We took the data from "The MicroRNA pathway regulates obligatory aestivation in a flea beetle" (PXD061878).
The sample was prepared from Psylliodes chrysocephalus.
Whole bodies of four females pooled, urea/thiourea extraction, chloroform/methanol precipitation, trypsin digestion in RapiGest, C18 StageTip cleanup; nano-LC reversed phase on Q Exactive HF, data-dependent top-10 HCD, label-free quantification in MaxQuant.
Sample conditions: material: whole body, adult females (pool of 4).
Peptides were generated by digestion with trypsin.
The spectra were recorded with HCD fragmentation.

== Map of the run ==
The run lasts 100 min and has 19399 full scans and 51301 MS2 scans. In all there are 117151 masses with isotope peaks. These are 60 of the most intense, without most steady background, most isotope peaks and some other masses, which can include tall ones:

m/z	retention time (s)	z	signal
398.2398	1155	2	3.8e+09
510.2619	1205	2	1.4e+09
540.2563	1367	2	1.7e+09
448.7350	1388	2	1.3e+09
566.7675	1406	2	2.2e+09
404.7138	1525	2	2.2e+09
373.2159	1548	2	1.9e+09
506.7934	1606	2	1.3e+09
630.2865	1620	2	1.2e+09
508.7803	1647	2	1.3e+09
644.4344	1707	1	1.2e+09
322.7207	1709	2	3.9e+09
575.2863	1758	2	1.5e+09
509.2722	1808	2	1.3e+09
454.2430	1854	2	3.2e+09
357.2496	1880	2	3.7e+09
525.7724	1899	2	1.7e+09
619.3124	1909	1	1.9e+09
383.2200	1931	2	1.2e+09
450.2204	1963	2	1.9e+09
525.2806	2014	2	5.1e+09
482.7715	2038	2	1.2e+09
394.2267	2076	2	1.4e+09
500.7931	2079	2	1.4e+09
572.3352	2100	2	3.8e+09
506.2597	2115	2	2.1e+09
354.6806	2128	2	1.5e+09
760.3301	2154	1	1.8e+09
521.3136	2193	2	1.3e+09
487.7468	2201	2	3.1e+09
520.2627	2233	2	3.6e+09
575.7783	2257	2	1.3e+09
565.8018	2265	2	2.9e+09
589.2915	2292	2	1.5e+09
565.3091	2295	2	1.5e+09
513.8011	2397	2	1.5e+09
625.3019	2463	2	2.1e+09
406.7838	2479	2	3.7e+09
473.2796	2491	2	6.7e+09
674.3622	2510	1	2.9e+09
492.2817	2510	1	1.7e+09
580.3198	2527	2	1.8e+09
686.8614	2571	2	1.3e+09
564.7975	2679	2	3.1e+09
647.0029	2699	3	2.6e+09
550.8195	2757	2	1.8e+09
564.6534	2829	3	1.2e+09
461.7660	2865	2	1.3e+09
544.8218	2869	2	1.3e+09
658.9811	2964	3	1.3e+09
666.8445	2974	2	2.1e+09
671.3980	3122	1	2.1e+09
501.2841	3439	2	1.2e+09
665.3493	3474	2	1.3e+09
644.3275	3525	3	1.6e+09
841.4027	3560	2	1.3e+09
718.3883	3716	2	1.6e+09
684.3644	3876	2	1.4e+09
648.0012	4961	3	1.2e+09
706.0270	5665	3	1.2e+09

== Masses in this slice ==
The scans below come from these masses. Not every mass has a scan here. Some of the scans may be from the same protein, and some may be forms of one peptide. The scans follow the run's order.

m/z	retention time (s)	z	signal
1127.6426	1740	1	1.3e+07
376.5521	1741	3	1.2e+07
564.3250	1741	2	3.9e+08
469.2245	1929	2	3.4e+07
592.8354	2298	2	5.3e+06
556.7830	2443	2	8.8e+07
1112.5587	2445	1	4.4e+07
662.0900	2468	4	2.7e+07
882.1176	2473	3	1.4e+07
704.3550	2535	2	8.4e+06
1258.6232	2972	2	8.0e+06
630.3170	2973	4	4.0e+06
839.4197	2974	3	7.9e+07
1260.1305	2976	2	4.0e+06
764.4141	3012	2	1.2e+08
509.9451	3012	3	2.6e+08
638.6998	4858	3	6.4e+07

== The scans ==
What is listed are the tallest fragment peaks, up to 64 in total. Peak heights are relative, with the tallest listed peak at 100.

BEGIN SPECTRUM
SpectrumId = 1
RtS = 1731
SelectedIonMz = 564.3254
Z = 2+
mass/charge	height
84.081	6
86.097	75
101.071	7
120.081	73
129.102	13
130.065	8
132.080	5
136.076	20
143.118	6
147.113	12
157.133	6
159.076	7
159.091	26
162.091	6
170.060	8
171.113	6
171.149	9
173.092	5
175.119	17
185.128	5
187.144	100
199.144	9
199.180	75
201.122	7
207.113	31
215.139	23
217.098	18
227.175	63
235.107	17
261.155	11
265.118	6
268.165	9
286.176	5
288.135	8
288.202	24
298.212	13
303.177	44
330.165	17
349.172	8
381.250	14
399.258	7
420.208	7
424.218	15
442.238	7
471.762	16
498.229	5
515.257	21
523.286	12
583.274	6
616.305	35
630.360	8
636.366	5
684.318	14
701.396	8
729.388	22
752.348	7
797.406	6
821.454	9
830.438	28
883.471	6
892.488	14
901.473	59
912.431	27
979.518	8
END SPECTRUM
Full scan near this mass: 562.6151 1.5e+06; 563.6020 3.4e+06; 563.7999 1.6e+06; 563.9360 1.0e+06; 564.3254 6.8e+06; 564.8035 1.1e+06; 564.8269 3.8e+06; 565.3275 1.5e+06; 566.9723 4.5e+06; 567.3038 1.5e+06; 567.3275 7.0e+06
Interpretation: ILATITPDQR, 99%
Labelled peaks: 86.10 (immonium L/I), 101.07 (immonium Q), 157.13 (int LA-CO), 173.09 (int AT), 175.12 (y1), 185.13 (int LA), 187.14 (int TI-CO), 199.18 (a2), 215.14 (int TI), 227.18 (b2), 268.17 (int LAT-H2O), 286.18 (int LAT), 298.21 (b3), 303.18 (y2), 381.25 (b4-H2O), 399.26 (b4), 442.24 (y8-H2O²⁺), 498.23 (y4-NH3), 515.26 (y4), 616.31 (y5), 729.39 (y6), 830.44 (y7), 901.47 (y8)
Another precursor seems to contribute: FSAGQIVYNK, charge 2, m/z 563.80; its peaks: 147.11 (y1), 235.11 (b2), 261.16 (y2), 424.22 (y3), 523.29 (y4), 821.45 (y7), 892.49 (y8), 979.52 (y9)

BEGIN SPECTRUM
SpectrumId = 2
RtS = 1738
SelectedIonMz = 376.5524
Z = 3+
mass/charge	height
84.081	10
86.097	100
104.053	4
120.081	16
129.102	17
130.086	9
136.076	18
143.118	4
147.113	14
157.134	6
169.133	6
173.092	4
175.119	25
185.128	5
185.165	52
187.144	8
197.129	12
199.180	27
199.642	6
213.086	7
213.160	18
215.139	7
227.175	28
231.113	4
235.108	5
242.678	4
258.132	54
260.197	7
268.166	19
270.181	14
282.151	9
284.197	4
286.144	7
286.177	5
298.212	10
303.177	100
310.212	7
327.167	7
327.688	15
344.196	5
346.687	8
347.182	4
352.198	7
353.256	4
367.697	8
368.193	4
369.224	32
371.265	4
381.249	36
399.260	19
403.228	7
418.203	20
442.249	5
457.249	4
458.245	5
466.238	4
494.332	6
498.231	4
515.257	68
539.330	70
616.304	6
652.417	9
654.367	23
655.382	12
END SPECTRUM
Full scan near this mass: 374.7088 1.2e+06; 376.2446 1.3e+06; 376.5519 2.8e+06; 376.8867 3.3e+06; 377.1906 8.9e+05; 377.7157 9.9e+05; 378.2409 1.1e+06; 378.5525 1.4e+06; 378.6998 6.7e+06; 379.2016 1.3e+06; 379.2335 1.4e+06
Same neutral mass as scan 1, in a different charge state and at about the same time. The peaks in common include scan 1's b2, b3, b4, y1, y2, y4 and y5.
Interpretation: ILATITPDQR, 99%
Labelled peaks: 86.10 (immonium L/I), 157.13 (int LA-CO), 173.09 (int AT), 175.12 (y1), 185.13 (int LA), 187.14 (int TI-CO), 197.13 (int TI-H2O), 199.18 (a2), 213.09 (int PD), 215.14 (int TI), 227.18 (b2), 258.13 (y4²⁺), 268.17 (int LAT-H2O), 286.18 (int LAT), 298.21 (b3), 303.18 (y2), 371.27 (a4), 381.25 (b4-H2O), 399.26 (b4), 418.20 (y3), 494.33 (b5-H2O), 498.23 (y4-NH3), 515.26 (y4), 616.30 (y5)

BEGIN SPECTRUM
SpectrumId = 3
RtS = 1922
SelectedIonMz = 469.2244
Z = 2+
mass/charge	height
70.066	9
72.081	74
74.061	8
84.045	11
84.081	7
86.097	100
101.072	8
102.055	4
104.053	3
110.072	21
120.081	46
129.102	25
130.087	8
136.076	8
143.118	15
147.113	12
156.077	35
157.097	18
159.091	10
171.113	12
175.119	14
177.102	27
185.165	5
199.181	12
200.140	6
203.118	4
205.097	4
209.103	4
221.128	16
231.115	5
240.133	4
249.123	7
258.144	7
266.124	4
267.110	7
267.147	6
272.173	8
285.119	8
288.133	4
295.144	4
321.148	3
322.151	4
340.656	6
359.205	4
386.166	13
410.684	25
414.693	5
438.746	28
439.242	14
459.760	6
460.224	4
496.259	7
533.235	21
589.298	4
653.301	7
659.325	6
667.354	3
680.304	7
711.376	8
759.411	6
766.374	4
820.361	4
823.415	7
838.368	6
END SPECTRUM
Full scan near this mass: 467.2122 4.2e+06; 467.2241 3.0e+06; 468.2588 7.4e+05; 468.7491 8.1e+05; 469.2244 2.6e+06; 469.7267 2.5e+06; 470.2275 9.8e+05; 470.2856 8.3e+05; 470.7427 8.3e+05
Interpretation: VGTFFTEH, 99%
Labelled peaks: 72.08 (immonium V), 74.06 (immonium T), 84.05 (immonium E-H2O), 102.06 (immonium E), 110.07 (immonium H), 120.08 (immonium F), 129.10 (a2), 156.08 (y1), 157.10 (b2), 221.13 (int TF-CO), 231.12 (int TF-H2O), 240.13 (b3-H2O), 249.12 (int TF), 258.14 (b3), 267.11 (y2-H2O), 267.15 (int FF-CO), 285.12 (y2), 295.14 (int FF), 340.66 (y5²⁺), 386.17 (y3), 410.68 (y7-H2O²⁺), 533.24 (y4), 680.30 (y5), 820.36 (y7-H2O), 838.37 (y7)

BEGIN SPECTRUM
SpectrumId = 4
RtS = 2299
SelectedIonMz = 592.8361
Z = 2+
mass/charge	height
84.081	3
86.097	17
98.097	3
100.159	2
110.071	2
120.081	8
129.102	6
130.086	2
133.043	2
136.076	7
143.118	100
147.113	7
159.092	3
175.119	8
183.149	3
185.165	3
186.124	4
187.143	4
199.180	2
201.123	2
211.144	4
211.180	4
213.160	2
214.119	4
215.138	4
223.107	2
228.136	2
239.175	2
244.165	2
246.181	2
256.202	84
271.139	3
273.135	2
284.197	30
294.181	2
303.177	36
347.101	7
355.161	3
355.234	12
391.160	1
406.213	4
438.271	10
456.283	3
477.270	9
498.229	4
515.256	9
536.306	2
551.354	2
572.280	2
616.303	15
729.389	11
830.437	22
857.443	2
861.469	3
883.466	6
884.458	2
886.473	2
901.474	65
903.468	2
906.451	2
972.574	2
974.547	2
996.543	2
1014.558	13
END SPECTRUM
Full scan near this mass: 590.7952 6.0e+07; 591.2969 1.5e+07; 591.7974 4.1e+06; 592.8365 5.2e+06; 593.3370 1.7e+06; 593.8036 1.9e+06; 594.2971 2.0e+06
Compared with scan 1, the neutral mass is about 57.02 Da heavier. Shared peaks include that scan's y1, y2, y4, y5, y6, y7 and y8. Moved by the same mass: that scan's b2 to 284.20, b3 to 355.23, b4 to 456.28.
Interpretation: (+57.02)-ILATITPDQR, 80% or other, 20%
Labelled peaks: 86.10 (immonium L/I), 143.12 (a1), 175.12 (y1), 187.14 (int TI-CO), 215.14 (int TI), 256.20 (a2), 284.20 (b2), 303.18 (y2), 355.23 (b3), 438.27 (b4-H2O), 456.28 (b4), 498.23 (y4-NH3), 515.26 (y4), 551.35 (b5-H2O), 616.30 (y5), 729.39 (y6), 830.44 (y7), 883.47 (y8-H2O), 901.47 (y8), 996.54 (y9-H2O), 1014.56 (y9)

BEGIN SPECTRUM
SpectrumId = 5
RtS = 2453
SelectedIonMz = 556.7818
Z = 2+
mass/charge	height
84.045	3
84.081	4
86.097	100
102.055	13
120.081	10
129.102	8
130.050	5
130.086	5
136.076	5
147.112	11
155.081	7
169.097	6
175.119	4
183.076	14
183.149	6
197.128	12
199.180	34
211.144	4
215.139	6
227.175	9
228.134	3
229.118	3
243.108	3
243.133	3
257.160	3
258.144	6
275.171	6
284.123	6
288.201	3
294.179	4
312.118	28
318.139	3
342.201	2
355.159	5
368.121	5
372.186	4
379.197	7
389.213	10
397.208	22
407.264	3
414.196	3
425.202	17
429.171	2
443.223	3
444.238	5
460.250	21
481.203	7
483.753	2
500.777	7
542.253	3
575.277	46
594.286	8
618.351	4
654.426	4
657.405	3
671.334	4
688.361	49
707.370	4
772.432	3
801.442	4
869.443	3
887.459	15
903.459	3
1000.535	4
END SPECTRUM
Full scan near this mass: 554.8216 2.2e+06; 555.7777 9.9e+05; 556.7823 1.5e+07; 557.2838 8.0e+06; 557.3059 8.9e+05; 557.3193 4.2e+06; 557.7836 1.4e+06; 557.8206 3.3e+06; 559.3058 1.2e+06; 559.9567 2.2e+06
Interpretation: (-17.03)-QAEILDANQK, 99%
Labelled peaks: 84.05 (a1), 84.08 (immonium K-NH3), 86.10 (immonium L/I), 102.06 (immonium E), 129.10 (y1-H2O), 130.09 (y1-NH3), 147.11 (y1), 155.08 (a2), 183.08 (b2), 215.14 (int EI-CO), 229.12 (int LD), 243.11 (int NQ), 243.13 (int EI), 257.16 (y2-H2O), 258.14 (y2-NH3), 275.17 (y2), 284.12 (a3), 312.12 (b3), 372.19 (y3-NH3), 389.21 (y3), 397.21 (a4), 414.20 (int LDAN), 425.20 (b4), 429.17 (int DANQ), 443.22 (y4-NH3), 460.25 (y4), 575.28 (y5), 671.33 (y6-NH3), 688.36 (y6), 801.44 (y7)
Another precursor seems to contribute: LIDDHILFK, charge 2, m/z 557.32; its peaks: 227.18 (b2), 294.18 (y2), 342.20 (b3), 407.26 (y3), 594.29 (b5), 657.41 (y5), 707.37 (b6), 772.43 (y6), 887.46 (y7)

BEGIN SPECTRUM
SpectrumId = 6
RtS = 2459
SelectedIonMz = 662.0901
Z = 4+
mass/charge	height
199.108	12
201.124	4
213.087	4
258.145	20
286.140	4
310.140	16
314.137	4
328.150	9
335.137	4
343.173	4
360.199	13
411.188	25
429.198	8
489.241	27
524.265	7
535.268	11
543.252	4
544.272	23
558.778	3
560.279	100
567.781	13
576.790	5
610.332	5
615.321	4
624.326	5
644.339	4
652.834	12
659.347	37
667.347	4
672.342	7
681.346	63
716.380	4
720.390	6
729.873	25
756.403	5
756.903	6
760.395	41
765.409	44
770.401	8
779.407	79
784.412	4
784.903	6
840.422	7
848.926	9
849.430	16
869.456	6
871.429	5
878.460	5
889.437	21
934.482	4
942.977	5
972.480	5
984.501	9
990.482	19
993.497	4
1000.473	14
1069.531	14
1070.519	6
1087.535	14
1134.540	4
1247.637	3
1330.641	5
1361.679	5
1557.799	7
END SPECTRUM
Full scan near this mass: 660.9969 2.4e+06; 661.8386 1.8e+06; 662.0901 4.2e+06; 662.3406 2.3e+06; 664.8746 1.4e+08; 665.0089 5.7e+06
Interpretation: KVGTFFTEHSLGGPVPTETVAENAR selected as M+1, 99%
Labelled peaks: 199.11 (int PT), 201.12 (int SL), 258.15 (int VGT), 310.14 (int PTE-H2O), 328.15 (int PTE), 343.17 (y3-NH3), 360.20 (y3), 429.20 (int PTET), 489.24 (y4), 524.27 (b9²⁺), 535.27 (y10-H2O²⁺), 543.25 (y5-NH3), 544.27 (y10²⁺), 558.78 (b10-H2O²⁺), 560.28 (y5), 567.78 (b10²⁺), 615.32 (b11-H2O²⁺), 624.33 (b11²⁺), 652.83 (b12²⁺), 659.35 (y6), 672.34 (b13-H2O²⁺), 681.35 (b13²⁺), 729.87 (b14²⁺), 760.40 (y7), 770.40 (b15-H2O²⁺), 779.41 (b15²⁺), 869.46 (b17-H2O²⁺), 871.43 (y8-H2O), 878.46 (b17²⁺), 889.44 (y8), 942.98 (b18²⁺), 972.48 (y9-H2O), 984.50 (b19-H2O²⁺), 990.48 (y9), 993.50 (b19²⁺), 1069.53 (y10-H2O), 1070.52 (y10-NH3), 1087.54 (y10), 1247.64 (b11), 1361.68 (b13), 1557.80 (b15)

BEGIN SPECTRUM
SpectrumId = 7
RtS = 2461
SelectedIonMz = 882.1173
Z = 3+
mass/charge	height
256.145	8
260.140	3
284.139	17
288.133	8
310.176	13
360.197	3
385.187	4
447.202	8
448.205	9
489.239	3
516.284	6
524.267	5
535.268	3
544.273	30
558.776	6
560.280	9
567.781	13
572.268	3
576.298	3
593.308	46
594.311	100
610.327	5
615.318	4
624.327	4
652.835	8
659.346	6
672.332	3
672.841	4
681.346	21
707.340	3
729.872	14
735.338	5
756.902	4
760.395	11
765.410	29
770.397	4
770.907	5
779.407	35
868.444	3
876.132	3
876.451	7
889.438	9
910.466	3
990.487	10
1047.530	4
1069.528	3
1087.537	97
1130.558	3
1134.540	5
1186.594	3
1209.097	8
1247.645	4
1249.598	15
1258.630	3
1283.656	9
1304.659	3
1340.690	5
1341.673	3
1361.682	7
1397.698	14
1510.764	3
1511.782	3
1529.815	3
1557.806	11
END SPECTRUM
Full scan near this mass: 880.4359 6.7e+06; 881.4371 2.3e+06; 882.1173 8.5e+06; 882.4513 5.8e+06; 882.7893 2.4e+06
Interpretation: KVGTFFTEHSLGGPVPTETVAENAR, 99%
Labelled peaks: 360.20 (y3), 489.24 (y4), 516.28 (b5-NH3), 524.27 (b9²⁺), 535.27 (y10-H2O²⁺), 544.27 (y10²⁺), 558.78 (b10-H2O²⁺), 560.28 (y5), 567.78 (b10²⁺), 615.32 (b11-H2O²⁺), 624.33 (b11²⁺), 652.84 (b12²⁺), 659.35 (y6), 672.33 (b13-H2O²⁺), 672.84 (b13-NH3²⁺), 681.35 (b13²⁺), 729.87 (b14²⁺), 760.40 (y7), 770.40 (b15-H2O²⁺), 779.41 (b15²⁺), 876.45 (p-NH3³⁺), 889.44 (y8), 910.47 (b8), 990.49 (y9), 1047.53 (b9), 1069.53 (y10-H2O), 1087.54 (y10), 1186.59 (y11), 1209.10 (y23²⁺), 1247.65 (b11), 1258.63 (y24²⁺), 1283.66 (y12), 1304.66 (b12), 1340.69 (y13), 1361.68 (b13), 1397.70 (y14), 1529.82 (a15), 1557.81 (b15)

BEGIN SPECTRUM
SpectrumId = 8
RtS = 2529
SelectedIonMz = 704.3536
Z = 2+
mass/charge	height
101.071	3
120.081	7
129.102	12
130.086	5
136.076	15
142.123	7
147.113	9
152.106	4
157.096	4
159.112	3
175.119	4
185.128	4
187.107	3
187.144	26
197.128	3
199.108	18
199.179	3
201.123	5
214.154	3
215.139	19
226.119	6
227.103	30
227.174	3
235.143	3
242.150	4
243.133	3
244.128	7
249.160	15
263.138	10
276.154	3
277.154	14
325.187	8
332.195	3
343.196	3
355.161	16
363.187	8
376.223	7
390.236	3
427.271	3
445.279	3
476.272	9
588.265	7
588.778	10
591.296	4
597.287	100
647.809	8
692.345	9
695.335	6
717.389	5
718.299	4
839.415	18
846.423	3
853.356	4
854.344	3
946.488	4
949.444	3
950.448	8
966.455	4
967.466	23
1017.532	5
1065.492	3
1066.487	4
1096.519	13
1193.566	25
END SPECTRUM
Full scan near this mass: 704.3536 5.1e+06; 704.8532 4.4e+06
Interpretation: GVSVVIC(+57.02)NGM(+15.99)LDK, 90%
Labelled peaks: 129.10 (a2), 130.09 (y1-NH3), 147.11 (y1), 157.10 (b2), 226.12 (b3-H2O), 244.13 (b3), 325.19 (b4-H2O), 343.20 (b4), 695.34 (p-H2O²⁺), 853.36 (y7), 966.46 (y8), 1065.49 (y9), 1066.49 (y9+i)

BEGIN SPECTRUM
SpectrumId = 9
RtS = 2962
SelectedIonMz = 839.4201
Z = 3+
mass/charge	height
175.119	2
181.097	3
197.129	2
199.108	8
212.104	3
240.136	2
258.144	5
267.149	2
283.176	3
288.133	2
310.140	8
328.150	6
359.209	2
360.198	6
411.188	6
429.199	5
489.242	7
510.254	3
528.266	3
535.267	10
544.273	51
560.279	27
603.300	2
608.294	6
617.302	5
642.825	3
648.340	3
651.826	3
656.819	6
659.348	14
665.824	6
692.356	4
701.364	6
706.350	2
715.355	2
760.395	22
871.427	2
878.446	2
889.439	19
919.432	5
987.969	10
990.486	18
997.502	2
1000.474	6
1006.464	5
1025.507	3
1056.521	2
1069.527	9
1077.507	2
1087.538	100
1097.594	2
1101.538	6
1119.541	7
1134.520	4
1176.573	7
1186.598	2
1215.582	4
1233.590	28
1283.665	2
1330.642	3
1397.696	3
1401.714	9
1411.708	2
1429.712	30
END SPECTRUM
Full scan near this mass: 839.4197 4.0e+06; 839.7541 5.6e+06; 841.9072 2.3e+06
Compared with scan 7, this peptide measures about 128.09 Da lighter. Recurring here: that scan's y7, y8, y9, y10, y10²⁺, y11, y12 and y14. Shifted by that mass, divided by the ion's charge: that scan's b9 to 919.43 (b8 here), b11 to 1119.54 (b10 here), b12 to 1176.57 (b11 here), b13 to 1233.59 (b12 here), b13²⁺ to 617.30 (b12²⁺ here).
Interpretation: VGTFFTEHSLGGPVPTETVAENAR, 99%
Labelled peaks: 175.12 (y1), 181.10 (int PT-H2O), 197.13 (int PV), 199.11 (int PT), 212.10 (int GGP), 240.14 (b3-H2O), 258.14 (b3), 310.14 (int PTE-H2O), 328.15 (int PTE), 360.20 (y3), 429.20 (int PTET), 489.24 (y4), 528.27 (int PTETV), 535.27 (y10-H2O²⁺), 544.27 (y10²⁺), 560.28 (y5), 608.29 (b12-H2O²⁺), 617.30 (b12²⁺), 656.82 (b13-H2O²⁺), 659.35 (y6), 665.82 (b13²⁺), 706.35 (b14-H2O²⁺), 715.36 (b14²⁺), 760.40 (y7), 871.43 (y8-H2O), 889.44 (y8), 919.43 (b8), 990.49 (y9), 1006.46 (b9), 1056.52 (y20²⁺), 1069.53 (y10-H2O), 1087.54 (y10), 1101.54 (b10-H2O), 1119.54 (b10), 1176.57 (b11), 1186.60 (y11), 1215.58 (b12-H2O), 1233.59 (b12), 1283.67 (y12), 1330.64 (b13), 1397.70 (y14), 1401.71 (a14), 1411.71 (b14-H2O), 1429.71 (b14)

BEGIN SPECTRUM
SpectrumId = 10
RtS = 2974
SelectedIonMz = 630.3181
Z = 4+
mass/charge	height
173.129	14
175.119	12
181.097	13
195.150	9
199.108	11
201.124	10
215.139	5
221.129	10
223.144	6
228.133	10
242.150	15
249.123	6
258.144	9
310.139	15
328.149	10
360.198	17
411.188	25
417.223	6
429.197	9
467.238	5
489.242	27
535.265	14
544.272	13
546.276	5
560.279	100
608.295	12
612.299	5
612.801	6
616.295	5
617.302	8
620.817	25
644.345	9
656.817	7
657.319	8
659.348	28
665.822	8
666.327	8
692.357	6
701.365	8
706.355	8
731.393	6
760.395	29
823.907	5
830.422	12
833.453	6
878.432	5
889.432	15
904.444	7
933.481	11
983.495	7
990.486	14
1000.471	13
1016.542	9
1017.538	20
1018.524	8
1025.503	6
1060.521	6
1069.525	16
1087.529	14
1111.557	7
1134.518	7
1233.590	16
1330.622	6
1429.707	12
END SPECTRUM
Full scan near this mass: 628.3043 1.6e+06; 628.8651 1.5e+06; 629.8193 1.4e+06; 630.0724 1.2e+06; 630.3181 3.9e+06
Interpretation: VGTFFTEHSLGGPVPTETVAENAR selected as M+2, 99%
Labelled peaks: 173.13 (int SL-CO), 175.12 (y1), 181.10 (int PT-H2O), 199.11 (int PT), 201.12 (int SL), 221.13 (int TF-CO), 228.13 (int LGG), 249.12 (int TF), 258.14 (b3), 310.14 (int PTE-H2O), 328.15 (int PTE), 360.20 (y3), 429.20 (int PTET), 489.24 (y4), 535.27 (y10-H2O²⁺), 544.27 (y10²⁺), 560.28 (y5), 608.30 (b12-H2O²⁺), 617.30 (b12²⁺), 656.82 (b13-H2O²⁺), 657.32 (b13-H2O²⁺+i), 659.35 (y6), 665.82 (b13²⁺), 666.33 (b13²⁺+i), 706.36 (b14-H2O²⁺), 760.40 (y7), 889.43 (y8), 990.49 (y9), 1069.53 (y10-H2O), 1087.53 (y10), 1233.59 (b12), 1429.71 (b14)

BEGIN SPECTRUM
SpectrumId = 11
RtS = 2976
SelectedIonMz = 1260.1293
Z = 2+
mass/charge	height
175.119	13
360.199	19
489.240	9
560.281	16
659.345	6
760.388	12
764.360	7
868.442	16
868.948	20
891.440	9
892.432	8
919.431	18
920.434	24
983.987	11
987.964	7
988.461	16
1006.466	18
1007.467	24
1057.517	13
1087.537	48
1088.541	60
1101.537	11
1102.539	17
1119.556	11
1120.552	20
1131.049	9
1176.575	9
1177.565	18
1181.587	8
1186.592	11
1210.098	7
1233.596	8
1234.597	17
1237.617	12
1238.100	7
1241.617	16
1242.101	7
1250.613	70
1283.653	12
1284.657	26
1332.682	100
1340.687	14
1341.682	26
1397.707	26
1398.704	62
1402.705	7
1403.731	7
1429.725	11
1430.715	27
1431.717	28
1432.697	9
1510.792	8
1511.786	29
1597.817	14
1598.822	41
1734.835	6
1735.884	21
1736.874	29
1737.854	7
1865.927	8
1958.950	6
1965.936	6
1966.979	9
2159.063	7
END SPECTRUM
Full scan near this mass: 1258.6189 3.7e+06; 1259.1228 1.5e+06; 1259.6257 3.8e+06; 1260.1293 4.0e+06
Interpretation: VGTFFTEHSLGGPVPTETVAENAR selected as M+3, 99%
Labelled peaks: 175.12 (y1), 360.20 (y3), 489.24 (y4), 560.28 (y5), 659.35 (y6), 760.39 (y7), 764.36 (b7-H2O), 891.44 (a8), 919.43 (b8), 920.43 (b18-H2O²⁺), 988.46 (b9-H2O), 1006.47 (b9), 1007.47 (b9+i), 1087.54 (y10), 1088.54 (y10+i), 1101.54 (b10-H2O), 1102.54 (b10-H2O+i), 1119.56 (b10), 1120.55 (b10+i), 1176.58 (b11), 1186.59 (y11), 1233.60 (b12), 1234.60 (b12+i), 1283.65 (y12), 1284.66 (y12+i), 1340.69 (y13), 1341.68 (y13+i), 1397.71 (y14), 1398.70 (y14+i), 1429.73 (b14), 1510.79 (y15), 1511.79 (y15+i), 1597.82 (y16), 1598.82 (y16+i)

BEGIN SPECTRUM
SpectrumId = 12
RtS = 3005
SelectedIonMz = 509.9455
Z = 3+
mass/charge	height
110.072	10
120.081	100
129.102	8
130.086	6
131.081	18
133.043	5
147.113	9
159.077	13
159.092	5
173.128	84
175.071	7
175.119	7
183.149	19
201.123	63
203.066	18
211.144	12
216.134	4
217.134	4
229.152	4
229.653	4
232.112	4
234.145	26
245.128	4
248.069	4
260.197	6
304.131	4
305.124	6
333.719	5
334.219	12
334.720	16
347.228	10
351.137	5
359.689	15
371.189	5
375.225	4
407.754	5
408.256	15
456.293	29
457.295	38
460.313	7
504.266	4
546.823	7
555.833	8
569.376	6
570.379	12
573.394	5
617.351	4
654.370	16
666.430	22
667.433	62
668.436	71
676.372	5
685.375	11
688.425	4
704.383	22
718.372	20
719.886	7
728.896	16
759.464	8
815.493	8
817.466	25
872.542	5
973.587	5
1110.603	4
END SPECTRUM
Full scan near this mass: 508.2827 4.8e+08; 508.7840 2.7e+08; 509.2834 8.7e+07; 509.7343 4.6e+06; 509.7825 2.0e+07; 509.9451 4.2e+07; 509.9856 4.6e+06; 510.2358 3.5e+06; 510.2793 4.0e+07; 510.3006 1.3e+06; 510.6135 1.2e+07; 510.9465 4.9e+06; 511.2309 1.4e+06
Interpretation: ASC(+57.02)VHTLADLLISK, 99%
Labelled peaks: 110.07 (immonium H), 129.10 (y1-H2O), 130.09 (y1-NH3), 131.08 (a2), 133.04 (immonium C(cam)), 147.11 (y1), 159.08 (b2), 216.13 (y2-H2O), 234.15 (y2), 347.23 (y3), 460.31 (y4), 504.27 (p-NH3³⁺), 546.82 (y10-H2O²⁺), 555.83 (y10²⁺), 573.39 (y5), 676.37 (y12-H2O²⁺), 685.38 (y12²⁺), 688.43 (y6), 719.89 (y13-H2O²⁺), 728.90 (y13²⁺), 759.46 (y7), 872.54 (y8), 973.59 (y9)

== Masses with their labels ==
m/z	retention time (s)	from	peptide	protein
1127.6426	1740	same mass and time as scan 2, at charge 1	ILATITPDQR	Uncharacterized protein (A0A9P0CKB1)
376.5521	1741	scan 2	ILATITPDQR	Uncharacterized protein (A0A9P0CKB1)
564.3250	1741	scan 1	ILATITPDQR	Uncharacterized protein (A0A9P0CKB1)
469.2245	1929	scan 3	VGTFFTEH	Uncharacterized protein (A0A9P0CKB1)
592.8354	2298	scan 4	(+57.02)-ILATITPDQR (uncertain)	Uncharacterized protein (A0A9P0CKB1), if the peptide is right
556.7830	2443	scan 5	(-17.03)-QAEILDANQK	Uncharacterized protein (A0A9P0CKB1)
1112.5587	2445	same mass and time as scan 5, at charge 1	(-17.03)-QAEILDANQK	Uncharacterized protein (A0A9P0CKB1)
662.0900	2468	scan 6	KVGTFFTEHSLGGPVPTETVAENAR selected as M+1	Uncharacterized protein (A0A9P0CKB1)
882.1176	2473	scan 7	KVGTFFTEHSLGGPVPTETVAENAR	Uncharacterized protein (A0A9P0CKB1)
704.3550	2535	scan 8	GVSVVIC(+57.02)NGM(+15.99)LDK	Uncharacterized protein (A0A9P0CKB1)
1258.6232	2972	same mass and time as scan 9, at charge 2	VGTFFTEHSLGGPVPTETVAENAR	Uncharacterized protein (A0A9P0CKB1)
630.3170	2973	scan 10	VGTFFTEHSLGGPVPTETVAENAR selected as M+2	Uncharacterized protein (A0A9P0CKB1)
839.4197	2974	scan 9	VGTFFTEHSLGGPVPTETVAENAR	Uncharacterized protein (A0A9P0CKB1)
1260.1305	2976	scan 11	VGTFFTEHSLGGPVPTETVAENAR selected as M+3	Uncharacterized protein (A0A9P0CKB1)
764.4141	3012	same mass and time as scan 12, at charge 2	ASC(+57.02)VHTLADLLISK	Uncharacterized protein (A0A9P0CKB1)
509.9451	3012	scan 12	ASC(+57.02)VHTLADLLISK	Uncharacterized protein (A0A9P0CKB1)
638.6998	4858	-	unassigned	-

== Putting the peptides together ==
- Scans 1, 2, 3, 5, 6, 7, 8, 9, 10, 11 and 12: 7 peptides of Uncharacterized protein (PSYICH_LOCUS665, A0A9P0CKB1). These scans cover residues 317-329, 339-363 and 368-401 of its 661 residues. Scan 4 may belong here too.